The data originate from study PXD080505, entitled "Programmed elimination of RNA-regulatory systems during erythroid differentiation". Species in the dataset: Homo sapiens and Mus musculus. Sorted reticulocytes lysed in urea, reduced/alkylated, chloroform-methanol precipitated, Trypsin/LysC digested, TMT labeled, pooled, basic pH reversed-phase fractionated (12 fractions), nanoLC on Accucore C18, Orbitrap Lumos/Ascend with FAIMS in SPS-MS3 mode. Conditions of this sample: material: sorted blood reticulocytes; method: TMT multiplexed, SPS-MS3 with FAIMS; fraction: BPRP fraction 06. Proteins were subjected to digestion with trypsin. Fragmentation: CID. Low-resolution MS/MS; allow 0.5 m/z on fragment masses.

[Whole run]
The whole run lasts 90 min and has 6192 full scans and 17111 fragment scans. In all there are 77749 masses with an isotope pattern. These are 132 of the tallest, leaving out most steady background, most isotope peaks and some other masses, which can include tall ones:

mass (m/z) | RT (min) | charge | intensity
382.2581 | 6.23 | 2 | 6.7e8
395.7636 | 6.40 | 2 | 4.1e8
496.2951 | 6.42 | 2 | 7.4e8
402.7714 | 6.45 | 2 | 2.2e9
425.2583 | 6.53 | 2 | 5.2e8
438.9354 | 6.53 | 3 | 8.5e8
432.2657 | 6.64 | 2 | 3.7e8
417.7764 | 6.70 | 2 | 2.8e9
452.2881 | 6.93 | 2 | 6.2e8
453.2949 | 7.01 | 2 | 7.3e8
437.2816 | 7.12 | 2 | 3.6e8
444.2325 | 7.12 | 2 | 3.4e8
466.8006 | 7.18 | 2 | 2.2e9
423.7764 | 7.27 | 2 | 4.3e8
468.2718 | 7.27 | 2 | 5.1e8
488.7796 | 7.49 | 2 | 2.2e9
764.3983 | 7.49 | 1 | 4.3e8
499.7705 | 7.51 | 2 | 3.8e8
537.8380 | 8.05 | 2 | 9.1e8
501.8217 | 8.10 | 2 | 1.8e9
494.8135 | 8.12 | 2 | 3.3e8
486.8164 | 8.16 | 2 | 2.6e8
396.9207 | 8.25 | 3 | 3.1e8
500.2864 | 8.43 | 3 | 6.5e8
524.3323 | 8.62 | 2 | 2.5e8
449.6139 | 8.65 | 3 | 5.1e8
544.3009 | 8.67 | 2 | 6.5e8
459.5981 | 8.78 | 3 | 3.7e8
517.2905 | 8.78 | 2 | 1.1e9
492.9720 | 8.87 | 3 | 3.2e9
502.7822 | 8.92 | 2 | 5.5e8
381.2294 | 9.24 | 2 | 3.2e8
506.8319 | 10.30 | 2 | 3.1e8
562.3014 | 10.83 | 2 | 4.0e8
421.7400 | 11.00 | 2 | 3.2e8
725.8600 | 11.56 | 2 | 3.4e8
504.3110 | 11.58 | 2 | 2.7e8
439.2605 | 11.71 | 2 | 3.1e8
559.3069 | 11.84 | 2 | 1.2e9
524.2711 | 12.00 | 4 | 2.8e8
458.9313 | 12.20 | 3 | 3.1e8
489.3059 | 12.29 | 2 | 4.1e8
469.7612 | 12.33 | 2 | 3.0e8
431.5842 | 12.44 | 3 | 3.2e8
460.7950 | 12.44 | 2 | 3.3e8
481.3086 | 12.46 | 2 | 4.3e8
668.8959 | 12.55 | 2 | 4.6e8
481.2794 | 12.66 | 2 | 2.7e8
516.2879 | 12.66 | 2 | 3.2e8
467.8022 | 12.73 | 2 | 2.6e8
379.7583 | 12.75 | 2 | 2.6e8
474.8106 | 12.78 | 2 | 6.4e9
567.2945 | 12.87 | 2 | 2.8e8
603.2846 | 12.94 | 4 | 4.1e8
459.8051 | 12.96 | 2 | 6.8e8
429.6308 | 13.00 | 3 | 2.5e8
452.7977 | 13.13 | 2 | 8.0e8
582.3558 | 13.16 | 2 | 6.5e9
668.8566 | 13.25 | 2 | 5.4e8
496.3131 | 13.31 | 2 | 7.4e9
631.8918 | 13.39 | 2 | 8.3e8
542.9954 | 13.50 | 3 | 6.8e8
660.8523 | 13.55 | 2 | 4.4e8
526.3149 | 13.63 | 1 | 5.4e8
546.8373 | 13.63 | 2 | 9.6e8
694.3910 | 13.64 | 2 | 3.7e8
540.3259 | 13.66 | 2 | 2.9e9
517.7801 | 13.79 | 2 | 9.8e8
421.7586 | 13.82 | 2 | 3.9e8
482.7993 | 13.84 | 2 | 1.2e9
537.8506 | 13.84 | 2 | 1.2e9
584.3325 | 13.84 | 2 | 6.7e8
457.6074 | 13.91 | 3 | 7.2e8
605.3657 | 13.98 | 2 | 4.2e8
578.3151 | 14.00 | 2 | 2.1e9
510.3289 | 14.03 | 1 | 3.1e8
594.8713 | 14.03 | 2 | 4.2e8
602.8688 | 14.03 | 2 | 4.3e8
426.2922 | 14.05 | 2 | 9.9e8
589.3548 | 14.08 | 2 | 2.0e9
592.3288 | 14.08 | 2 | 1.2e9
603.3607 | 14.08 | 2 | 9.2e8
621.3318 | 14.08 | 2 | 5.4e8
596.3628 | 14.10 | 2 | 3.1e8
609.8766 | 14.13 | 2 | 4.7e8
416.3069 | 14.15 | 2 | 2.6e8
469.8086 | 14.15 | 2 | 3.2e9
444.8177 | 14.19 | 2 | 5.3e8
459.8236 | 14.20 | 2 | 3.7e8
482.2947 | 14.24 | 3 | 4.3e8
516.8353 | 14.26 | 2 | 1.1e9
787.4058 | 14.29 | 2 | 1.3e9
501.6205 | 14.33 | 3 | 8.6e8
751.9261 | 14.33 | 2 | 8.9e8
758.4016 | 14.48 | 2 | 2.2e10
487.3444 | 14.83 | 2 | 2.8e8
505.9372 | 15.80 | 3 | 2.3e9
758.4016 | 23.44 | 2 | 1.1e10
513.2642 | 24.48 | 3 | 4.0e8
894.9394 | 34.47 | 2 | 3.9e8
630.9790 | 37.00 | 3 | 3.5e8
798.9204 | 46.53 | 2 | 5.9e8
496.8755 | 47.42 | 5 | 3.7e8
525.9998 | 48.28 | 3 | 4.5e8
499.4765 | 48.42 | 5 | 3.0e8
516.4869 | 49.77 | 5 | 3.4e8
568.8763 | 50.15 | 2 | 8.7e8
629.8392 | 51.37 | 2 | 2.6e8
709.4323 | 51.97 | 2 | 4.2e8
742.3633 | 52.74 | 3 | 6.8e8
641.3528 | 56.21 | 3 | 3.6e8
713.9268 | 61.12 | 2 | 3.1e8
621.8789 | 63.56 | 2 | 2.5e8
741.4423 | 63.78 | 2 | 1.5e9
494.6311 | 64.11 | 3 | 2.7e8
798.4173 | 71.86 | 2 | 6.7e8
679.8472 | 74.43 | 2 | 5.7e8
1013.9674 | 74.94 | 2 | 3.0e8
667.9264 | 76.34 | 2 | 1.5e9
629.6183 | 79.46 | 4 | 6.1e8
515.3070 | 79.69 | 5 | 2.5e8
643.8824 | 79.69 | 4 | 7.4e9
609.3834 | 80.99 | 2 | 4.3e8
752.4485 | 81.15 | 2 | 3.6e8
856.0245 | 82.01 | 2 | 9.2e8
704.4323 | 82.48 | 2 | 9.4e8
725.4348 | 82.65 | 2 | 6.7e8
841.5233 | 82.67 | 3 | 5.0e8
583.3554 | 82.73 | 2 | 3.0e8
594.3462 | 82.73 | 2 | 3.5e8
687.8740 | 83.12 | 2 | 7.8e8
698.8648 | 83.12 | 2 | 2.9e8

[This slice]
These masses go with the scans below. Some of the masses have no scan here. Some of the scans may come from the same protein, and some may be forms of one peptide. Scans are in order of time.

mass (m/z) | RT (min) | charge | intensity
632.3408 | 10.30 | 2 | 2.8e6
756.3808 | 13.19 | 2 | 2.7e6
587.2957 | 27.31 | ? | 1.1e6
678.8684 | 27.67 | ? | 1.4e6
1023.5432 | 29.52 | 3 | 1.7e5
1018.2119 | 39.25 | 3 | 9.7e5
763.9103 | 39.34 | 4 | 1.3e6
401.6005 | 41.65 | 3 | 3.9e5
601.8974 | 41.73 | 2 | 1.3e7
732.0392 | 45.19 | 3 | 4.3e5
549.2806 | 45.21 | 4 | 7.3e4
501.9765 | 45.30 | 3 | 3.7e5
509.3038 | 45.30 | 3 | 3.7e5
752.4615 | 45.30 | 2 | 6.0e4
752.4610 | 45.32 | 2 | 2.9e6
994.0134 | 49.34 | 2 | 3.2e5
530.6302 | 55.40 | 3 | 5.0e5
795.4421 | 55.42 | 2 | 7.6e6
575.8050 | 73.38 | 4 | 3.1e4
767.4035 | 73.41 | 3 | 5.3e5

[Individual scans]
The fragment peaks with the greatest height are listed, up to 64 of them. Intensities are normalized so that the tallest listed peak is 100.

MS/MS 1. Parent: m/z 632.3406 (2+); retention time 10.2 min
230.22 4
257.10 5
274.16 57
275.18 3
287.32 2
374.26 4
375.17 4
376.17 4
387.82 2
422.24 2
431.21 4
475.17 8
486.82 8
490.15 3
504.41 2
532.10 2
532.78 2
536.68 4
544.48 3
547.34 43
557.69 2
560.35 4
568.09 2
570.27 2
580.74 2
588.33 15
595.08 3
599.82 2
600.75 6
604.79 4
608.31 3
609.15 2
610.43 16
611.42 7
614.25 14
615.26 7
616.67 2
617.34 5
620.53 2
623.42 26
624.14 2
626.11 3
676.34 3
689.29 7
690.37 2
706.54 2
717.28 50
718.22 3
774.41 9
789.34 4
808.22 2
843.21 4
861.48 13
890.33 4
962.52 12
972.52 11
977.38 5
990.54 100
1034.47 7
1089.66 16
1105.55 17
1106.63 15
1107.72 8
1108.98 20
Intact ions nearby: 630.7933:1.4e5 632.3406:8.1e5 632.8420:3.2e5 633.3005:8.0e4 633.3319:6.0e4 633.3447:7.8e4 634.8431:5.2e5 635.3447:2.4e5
Identified fragments:
y2: 274.16
y4: 490.15
y5: 547.34
y6: 676.34
y7: 789.34
b1: 287.32
b2: 374.26
b3: 475.17
b4: 588.33
b5: 717.28
b6: 774.41
b7: 861.48
b8: 990.54
b9: 1089.66
y2-NH3: 257.10
b4-H2O: 570.27
b8-H2O: 972.52
a4: 560.35
a8: 962.52
precursor-H2O^2: 623.42
b5+i: 718.22
Peptide: [TMT6plex]-GSTLEGSEVR [0.99]

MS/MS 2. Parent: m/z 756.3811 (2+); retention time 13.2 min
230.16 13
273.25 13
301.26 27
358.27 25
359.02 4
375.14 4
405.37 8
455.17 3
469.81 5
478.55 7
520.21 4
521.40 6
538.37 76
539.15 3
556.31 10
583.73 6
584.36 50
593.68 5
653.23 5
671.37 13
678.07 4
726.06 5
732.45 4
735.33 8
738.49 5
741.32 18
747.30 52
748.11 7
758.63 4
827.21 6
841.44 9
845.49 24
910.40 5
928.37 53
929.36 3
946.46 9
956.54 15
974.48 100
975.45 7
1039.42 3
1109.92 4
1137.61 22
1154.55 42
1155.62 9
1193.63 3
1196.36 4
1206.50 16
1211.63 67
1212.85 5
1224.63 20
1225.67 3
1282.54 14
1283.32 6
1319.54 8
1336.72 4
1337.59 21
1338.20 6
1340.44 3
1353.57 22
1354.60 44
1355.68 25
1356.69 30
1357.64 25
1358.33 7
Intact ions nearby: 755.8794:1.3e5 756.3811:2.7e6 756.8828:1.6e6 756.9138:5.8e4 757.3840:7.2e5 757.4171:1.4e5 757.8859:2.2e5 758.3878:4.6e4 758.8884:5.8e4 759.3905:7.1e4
Identified fragments:
y3: 375.14
y4: 538.37
y7: 841.44
y8: 928.37
y10: 1154.55
y11: 1211.63
b1: 301.26
b2: 358.27
b3: 455.17
b4: 584.36
b5: 671.37
b7: 845.49
b8: 974.48
b9: 1137.61
b10: 1224.63
b11: 1337.59
y4-NH3: 521.40
y8-H2O: 910.40
y9-H2O: 1039.42
y11-H2O: 1193.63
b8-H2O: 956.54
b10-H2O: 1206.50
a1: 273.25
a4: 556.31
precursor-H2O^2: 747.30
y8+i: 929.36
b8+i: 975.45
y10+i: 1155.62
b10+i: 1225.67
Peptide: [TMT6plex]-AGPESSSEYSIR [0.99]

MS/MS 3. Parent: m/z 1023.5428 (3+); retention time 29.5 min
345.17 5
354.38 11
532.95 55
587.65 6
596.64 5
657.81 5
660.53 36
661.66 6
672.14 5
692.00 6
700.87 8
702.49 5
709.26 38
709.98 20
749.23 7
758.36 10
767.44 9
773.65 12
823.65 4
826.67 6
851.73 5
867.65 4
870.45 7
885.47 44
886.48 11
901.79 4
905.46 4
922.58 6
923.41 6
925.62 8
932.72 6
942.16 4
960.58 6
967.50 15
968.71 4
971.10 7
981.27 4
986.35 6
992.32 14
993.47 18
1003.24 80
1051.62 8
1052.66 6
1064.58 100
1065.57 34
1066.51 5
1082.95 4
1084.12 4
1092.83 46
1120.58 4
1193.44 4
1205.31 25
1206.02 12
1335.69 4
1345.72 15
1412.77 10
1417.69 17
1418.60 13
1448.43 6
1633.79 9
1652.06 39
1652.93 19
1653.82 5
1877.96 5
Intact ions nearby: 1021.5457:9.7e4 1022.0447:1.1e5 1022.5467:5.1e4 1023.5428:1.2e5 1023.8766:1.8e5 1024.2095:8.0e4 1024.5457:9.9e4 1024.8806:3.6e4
Identified fragments:
y3: 345.17
y8: 870.45
y9: 967.50
y10: 1064.58
y10^2: 532.95
y13: 1417.69
y13^2: 709.26
y20^2: 1092.83
y22^2: 1205.31
y24^3: 960.58
b3: 660.53
b5: 885.47
b9: 1335.69
b12: 1652.06
b12^2: 826.67
b15^2: 1003.24
y17-H2O^2: 922.58
b12-H2O: 1633.79
y14^2 or y7: 773.65
b3+i: 661.66
b5+i: 886.48
y10+i: 1065.57
y13+i: 1418.60
b12+i: 1652.93
Peptide: [Acetyl]-M[Oxidation]LK[TMT6plex]PQPPQQTSQPQQPPPTQQAVAR [0.90]

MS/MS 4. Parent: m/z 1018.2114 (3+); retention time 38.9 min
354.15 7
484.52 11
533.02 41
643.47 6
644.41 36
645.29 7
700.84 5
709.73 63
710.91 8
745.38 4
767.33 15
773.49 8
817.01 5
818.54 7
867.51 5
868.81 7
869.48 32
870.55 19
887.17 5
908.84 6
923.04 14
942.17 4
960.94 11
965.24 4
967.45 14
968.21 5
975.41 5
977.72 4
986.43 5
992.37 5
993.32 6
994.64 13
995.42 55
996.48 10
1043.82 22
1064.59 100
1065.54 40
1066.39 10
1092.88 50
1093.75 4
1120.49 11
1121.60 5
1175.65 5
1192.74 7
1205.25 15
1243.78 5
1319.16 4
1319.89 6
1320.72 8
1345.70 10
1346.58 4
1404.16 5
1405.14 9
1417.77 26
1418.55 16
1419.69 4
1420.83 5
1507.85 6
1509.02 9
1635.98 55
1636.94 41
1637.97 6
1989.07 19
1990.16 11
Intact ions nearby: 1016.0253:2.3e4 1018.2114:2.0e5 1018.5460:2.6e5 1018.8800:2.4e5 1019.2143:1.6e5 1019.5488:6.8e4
Compared with scan 3, this peptide measures about 15.99 Da lighter. Shared peaks include that scan's y9, y10, y13, y13^2, y20^2, y22^2 and y24^3. Shifted by that mass, divided by the ion's charge: scan 3's b3 to 644.41, b5 to 869.48, b9 to 1319.89, b12 to 1635.98, b12^2 to 818.54.
Identified fragments:
y7: 773.49
y9: 967.45
y9^2: 484.52
y10: 1064.59
y11: 1192.74
y12: 1320.72
y13: 1417.77
y13^2: 709.73
y15^2: 817.01
y20^2: 1092.88
y22^2: 1205.25
y24^3: 960.94
b3: 644.41
b5: 869.48
b9: 1319.89
b10: 1420.83
b11: 1507.85
b12: 1635.98
b12^2: 818.54
b15: 1989.07
b16^2: 1043.82
b21^2: 1319.16
b23^2: 1404.16
y11-NH3: 1175.65
b22-H2O^2: 1345.70
y18^2 or b15^2: 995.42
b3+i: 645.29
y10+i: 1065.54
b12+i: 1636.94
Peptide: [Acetyl]-MLK[TMT6plex]PQPPQQTSQPQQPPPTQQAVAR [0.99]

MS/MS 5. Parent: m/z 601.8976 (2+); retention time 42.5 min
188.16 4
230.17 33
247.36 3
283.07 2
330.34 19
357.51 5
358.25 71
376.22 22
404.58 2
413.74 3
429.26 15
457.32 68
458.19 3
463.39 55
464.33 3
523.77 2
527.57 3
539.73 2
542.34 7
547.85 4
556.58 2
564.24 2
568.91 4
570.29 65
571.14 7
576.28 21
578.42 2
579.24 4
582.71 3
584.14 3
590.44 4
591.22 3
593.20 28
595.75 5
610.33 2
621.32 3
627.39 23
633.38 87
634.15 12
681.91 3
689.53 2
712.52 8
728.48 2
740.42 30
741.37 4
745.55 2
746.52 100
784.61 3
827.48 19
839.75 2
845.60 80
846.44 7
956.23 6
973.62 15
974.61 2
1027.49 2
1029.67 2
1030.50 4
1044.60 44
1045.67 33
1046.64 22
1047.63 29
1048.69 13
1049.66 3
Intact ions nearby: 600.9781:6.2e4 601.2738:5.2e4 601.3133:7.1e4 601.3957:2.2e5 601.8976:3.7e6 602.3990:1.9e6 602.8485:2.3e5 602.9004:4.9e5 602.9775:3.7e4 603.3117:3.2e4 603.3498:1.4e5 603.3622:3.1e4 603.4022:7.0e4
Identified fragments:
y1: 376.22
y2: 463.39
y3: 576.28
y4: 633.38
y5: 746.52
y6: 845.60
b1: 358.25
b2: 457.32
b3: 570.29
b4: 627.39
b5: 740.42
b6: 827.48
y5-H2O: 728.48
b4-NH3: 610.33
a1: 330.34
a2: 429.26
a3: 542.34
a5: 712.52
precursor-H2O^2: 593.20
b2+i: 458.19
y2+i: 464.33
b3+i: 571.14
b5+i: 741.37
y6+i: 846.44
Peptide: [TMT6plex]-QVLGLSK[TMT6plex] [0.99]

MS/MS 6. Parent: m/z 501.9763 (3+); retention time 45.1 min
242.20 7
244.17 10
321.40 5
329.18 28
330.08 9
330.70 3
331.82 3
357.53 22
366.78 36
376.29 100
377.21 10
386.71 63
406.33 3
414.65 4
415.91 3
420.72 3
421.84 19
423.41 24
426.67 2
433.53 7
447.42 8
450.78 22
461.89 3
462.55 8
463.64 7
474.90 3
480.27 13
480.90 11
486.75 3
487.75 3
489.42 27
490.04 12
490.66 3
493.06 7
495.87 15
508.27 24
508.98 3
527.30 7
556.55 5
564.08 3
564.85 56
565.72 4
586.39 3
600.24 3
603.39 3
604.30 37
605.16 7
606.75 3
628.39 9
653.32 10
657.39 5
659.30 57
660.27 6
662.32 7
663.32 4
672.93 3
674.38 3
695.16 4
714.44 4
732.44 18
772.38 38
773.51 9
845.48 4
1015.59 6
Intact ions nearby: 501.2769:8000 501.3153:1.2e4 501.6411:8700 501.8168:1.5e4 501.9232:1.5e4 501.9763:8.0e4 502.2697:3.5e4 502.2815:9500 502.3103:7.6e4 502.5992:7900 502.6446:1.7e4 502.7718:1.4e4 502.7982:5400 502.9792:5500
Identified fragments:
y1: 376.29
y2: 489.42
y3: 604.30
y4: 732.44
y4^2: 366.78
y5: 845.48
y5^2: 423.41
b4: 659.30
b5: 772.38
b5^2: 386.71
b6^2: 450.78
b7: 1015.59
b7^2: 508.27
b8^2: 564.85
y3-H2O: 586.39
y1+i: 377.21
y3+i: 605.16
b4+i: 660.27
b5+i: 773.51
Peptide: [TMT6plex]-QTTVIQDLK[TMT6plex] [0.99]

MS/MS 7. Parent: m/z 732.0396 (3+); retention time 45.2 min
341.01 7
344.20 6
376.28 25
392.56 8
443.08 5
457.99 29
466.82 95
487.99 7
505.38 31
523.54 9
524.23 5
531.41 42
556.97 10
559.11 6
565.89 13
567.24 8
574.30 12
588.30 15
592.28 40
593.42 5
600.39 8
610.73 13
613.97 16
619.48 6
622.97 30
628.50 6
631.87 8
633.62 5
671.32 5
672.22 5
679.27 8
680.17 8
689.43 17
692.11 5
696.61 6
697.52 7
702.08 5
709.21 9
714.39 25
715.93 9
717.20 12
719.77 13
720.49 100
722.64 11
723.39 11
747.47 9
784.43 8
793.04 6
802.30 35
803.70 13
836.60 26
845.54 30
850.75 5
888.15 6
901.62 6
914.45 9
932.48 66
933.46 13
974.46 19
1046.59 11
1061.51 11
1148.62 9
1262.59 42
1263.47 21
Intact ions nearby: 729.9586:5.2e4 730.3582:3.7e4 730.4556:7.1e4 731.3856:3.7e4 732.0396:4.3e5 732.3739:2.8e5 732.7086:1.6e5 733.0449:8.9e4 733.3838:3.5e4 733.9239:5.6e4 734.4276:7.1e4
Identified fragments:
y1: 376.28
y2: 505.38
y3: 592.28
y4: 720.49
y6: 932.48
y6^2: 466.82
y7: 1046.59
y8^2: 567.24
y9^2: 610.73
y13^2: 803.70
b1: 344.20
b3: 588.30
b4: 689.43
b7: 974.46
b8: 1061.51
b8^2: 531.41
b9: 1148.62
b10: 1262.59
b10^2: 631.87
b14^2: 845.54
y3-H2O: 574.30
y6-H2O: 914.45
b5-H2O: 784.43
b9-H2O^2: 565.89
b10-H2O^2: 622.97
b13-H2O^2: 793.04
b14-H2O^2: 836.60
b13^2 or b5: 802.30
y3+i: 593.42
y6+i: 933.46
b10+i: 1263.47
Peptide: [TMT6plex]-NPFTLGDSSNPDQSEK[TMT6plex] [0.99]

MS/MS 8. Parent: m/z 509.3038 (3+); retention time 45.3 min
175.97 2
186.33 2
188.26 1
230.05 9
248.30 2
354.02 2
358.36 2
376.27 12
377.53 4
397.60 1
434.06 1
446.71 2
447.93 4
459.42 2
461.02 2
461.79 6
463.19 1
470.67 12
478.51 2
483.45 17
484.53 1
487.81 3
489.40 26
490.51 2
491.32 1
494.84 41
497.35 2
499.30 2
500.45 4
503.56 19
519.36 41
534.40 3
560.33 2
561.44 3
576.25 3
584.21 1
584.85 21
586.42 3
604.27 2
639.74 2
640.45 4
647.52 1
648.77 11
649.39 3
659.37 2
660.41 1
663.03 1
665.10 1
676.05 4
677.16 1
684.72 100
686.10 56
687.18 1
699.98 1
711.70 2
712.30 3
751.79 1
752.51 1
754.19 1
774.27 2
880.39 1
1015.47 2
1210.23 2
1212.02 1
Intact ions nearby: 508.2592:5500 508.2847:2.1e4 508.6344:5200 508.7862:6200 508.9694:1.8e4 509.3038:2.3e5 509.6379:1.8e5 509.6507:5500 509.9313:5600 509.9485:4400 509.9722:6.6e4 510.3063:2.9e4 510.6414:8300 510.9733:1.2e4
Compared with scan 6, the neutral mass is about 21.98 Da heavier. The peaks in common include scan 6's y1 and y2. Moved by the same mass, divided by the ion's charge: that scan's b7^2 to 519.36.
Identified fragments:
y1: 376.27
y2: 489.40
y6^2: 483.45
y7^2: 534.40
y8^2: 584.85
b2^2: 230.05
b7^2: 519.36
precursor-H2O^3: 503.56
y2+i: 490.51
Peptide: [TMT6plex]-QTTVIQDLK[TMT6plex], carrying a sodium ion in place of a proton (+21.982 Da) at an undetermined site [0.90]

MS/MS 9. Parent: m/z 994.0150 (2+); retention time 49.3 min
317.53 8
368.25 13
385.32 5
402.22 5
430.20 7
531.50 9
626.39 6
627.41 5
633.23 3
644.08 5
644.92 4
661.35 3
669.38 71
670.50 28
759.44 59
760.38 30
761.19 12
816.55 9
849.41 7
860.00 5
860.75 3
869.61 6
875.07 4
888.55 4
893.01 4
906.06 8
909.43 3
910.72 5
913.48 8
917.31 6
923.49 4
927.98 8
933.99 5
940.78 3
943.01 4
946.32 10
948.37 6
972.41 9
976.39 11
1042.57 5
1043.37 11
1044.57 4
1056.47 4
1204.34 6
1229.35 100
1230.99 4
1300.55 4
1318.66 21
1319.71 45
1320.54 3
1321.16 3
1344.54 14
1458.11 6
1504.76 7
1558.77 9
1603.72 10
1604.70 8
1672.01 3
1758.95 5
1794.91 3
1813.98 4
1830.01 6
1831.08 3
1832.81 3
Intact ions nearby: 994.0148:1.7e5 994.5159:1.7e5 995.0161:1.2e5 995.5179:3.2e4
Identified fragments:
y3: 385.32
y6: 669.38
y8: 913.48
y9: 1042.57
b2: 430.20
b3: 531.50
b5: 759.44
b6: 816.55
b10: 1318.66
y3-NH3: 368.25
b4-H2O: 626.39
b8-H2O: 1056.47
b10-H2O: 1300.55
b15-H2O: 1794.91
a2: 402.22
y6+i: 670.50
b5+i: 760.38
Peptide: [TMT6plex]-SLTLDGEEEN[Deamidated]GQVPLR [0.98]

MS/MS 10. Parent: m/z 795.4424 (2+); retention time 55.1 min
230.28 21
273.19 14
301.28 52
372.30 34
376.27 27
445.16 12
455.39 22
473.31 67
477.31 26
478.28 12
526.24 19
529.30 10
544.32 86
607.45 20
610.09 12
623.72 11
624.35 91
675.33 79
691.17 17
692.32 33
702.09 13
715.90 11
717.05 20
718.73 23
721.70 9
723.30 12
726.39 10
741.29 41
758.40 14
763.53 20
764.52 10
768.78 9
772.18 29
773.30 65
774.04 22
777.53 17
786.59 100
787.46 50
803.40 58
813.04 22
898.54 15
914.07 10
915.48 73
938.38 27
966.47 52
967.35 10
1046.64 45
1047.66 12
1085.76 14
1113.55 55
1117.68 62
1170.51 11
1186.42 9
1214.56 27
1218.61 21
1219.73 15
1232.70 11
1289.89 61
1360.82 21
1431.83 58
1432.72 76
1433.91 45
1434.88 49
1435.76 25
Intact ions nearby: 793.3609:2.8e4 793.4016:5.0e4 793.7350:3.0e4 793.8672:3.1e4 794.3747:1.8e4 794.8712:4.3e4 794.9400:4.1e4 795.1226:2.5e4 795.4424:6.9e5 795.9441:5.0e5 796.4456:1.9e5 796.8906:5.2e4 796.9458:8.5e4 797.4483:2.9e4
Identified fragments:
y1: 376.27
y2: 477.31
y3: 624.35
y5: 915.48
y6: 1046.64
y7: 1117.68
y8: 1218.61
y8^2: 610.09
b1: 301.28
b2: 372.30
b3: 473.31
b4: 544.32
b5: 675.33
b6: 803.40
b7: 966.47
b8: 1113.55
b9: 1214.56
y3-NH3: 607.45
y5-NH3: 898.54
b3-H2O: 455.39
b4-H2O: 526.24
a1: 273.19
a3: 445.16
precursor-H2O^2: 786.59
b7+i: 967.35
y6+i: 1047.66
y8+i: 1219.73
Peptide: [TMT6plex]-AATAMQYFTK[TMT6plex] [0.99]

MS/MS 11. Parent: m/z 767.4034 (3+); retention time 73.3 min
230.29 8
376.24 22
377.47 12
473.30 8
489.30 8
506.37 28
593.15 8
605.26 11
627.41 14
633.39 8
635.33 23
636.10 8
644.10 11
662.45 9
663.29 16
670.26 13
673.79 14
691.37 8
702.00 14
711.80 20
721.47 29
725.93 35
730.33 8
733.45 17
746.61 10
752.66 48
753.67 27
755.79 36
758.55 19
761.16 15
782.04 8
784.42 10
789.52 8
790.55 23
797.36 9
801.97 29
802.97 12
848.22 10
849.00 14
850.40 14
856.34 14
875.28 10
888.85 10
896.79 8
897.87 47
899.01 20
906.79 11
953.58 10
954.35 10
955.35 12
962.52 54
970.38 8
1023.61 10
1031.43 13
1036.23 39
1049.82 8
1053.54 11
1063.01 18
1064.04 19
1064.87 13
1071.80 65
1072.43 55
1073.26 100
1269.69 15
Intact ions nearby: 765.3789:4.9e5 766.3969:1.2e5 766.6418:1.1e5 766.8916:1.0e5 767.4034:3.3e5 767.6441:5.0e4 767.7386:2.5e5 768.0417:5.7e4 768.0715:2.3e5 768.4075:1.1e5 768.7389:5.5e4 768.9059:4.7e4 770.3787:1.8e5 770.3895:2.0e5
Identified fragments:
y1: 376.24
y4: 721.47
y5: 850.40
y9: 1269.69
y9^2: 635.33
y11^2: 755.79
y12^2: 784.42
y14^2: 897.87
y15^2: 962.52
b2: 506.37
b3: 605.26
b4: 733.45
b11^2: 725.93
b14^2: 906.79
y2 or b2-NH3: 489.30
b5 or b12^2: 790.55
Peptide: [TMT6plex]-FEVQGLQPNGEEMTLK[TMT6plex] and a sodium ion in place of a proton (+21.982 Da), position not fixed by the fragments [0.90]

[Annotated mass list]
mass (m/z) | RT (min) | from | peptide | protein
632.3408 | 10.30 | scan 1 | [TMT6plex]-GSTLEGSEVR | Eif2d
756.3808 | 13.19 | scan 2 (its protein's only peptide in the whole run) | [TMT6plex]-AGPESSSEYSIR | Tmc8 (rests on one peptide)
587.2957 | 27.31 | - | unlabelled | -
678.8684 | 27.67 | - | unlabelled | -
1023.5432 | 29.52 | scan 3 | [Acetyl]-M[Oxidation]LK[TMT6plex]PQPPQQTSQPQQPPPTQQAVAR | Atxn2l
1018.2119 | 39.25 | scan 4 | [Acetyl]-MLK[TMT6plex]PQPPQQTSQPQQPPPTQQAVAR | Atxn2l
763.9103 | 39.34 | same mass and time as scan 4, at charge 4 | [Acetyl]-MLK[TMT6plex]PQPPQQTSQPQQPPPTQQAVAR | Atxn2l
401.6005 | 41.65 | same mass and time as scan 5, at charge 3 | [TMT6plex]-QVLGLSK[TMT6plex] | Gch1
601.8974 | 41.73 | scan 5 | [TMT6plex]-QVLGLSK[TMT6plex] | Gch1
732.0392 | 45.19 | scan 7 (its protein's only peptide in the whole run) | [TMT6plex]-NPFTLGDSSNPDQSEK[TMT6plex] | Zpr1 (rests on one peptide)
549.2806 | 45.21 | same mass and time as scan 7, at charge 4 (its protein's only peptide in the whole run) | [TMT6plex]-NPFTLGDSSNPDQSEK[TMT6plex] | Zpr1 (rests on one peptide)
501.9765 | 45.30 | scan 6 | [TMT6plex]-QTTVIQDLK[TMT6plex] | Eea1
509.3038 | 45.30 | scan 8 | [TMT6plex]-QTTVIQDLK[TMT6plex] with a sodium ion in place of a proton (+21.982 Da) (unlocalised) | Eea1
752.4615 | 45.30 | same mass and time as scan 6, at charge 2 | [TMT6plex]-QTTVIQDLK[TMT6plex] | Eea1
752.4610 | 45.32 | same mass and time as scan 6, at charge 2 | [TMT6plex]-QTTVIQDLK[TMT6plex] | Eea1
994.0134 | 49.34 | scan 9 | [TMT6plex]-SLTLDGEEEN[Deamidated]GQVPLR | Eif2d
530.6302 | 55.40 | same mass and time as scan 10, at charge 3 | [TMT6plex]-AATAMQYFTK[TMT6plex] | Gch1
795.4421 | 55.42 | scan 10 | [TMT6plex]-AATAMQYFTK[TMT6plex] | Gch1
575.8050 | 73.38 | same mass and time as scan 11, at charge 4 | [TMT6plex]-FEVQGLQPNGEEMTLK[TMT6plex] with a sodium ion in place of a proton (+21.982 Da); the site is not settled | Uba1
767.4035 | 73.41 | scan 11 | [TMT6plex]-FEVQGLQPNGEEMTLK[TMT6plex] and a sodium ion in place of a proton (+21.982 Da), position not fixed by the fragments | Uba1

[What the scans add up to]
- Scans 1 and 9: 2 peptides of Eukaryotic translation initiation factor 2D (Eif2d, Q61211). These scans cover residues 211-226 and 390-399 of its 570 residues.
- Scans 5 and 10: 2 peptides of GTP cyclohydrolase 1 (Gch1, Q05915). These scans cover residues 89-98 and 152-158 of its 241 residues.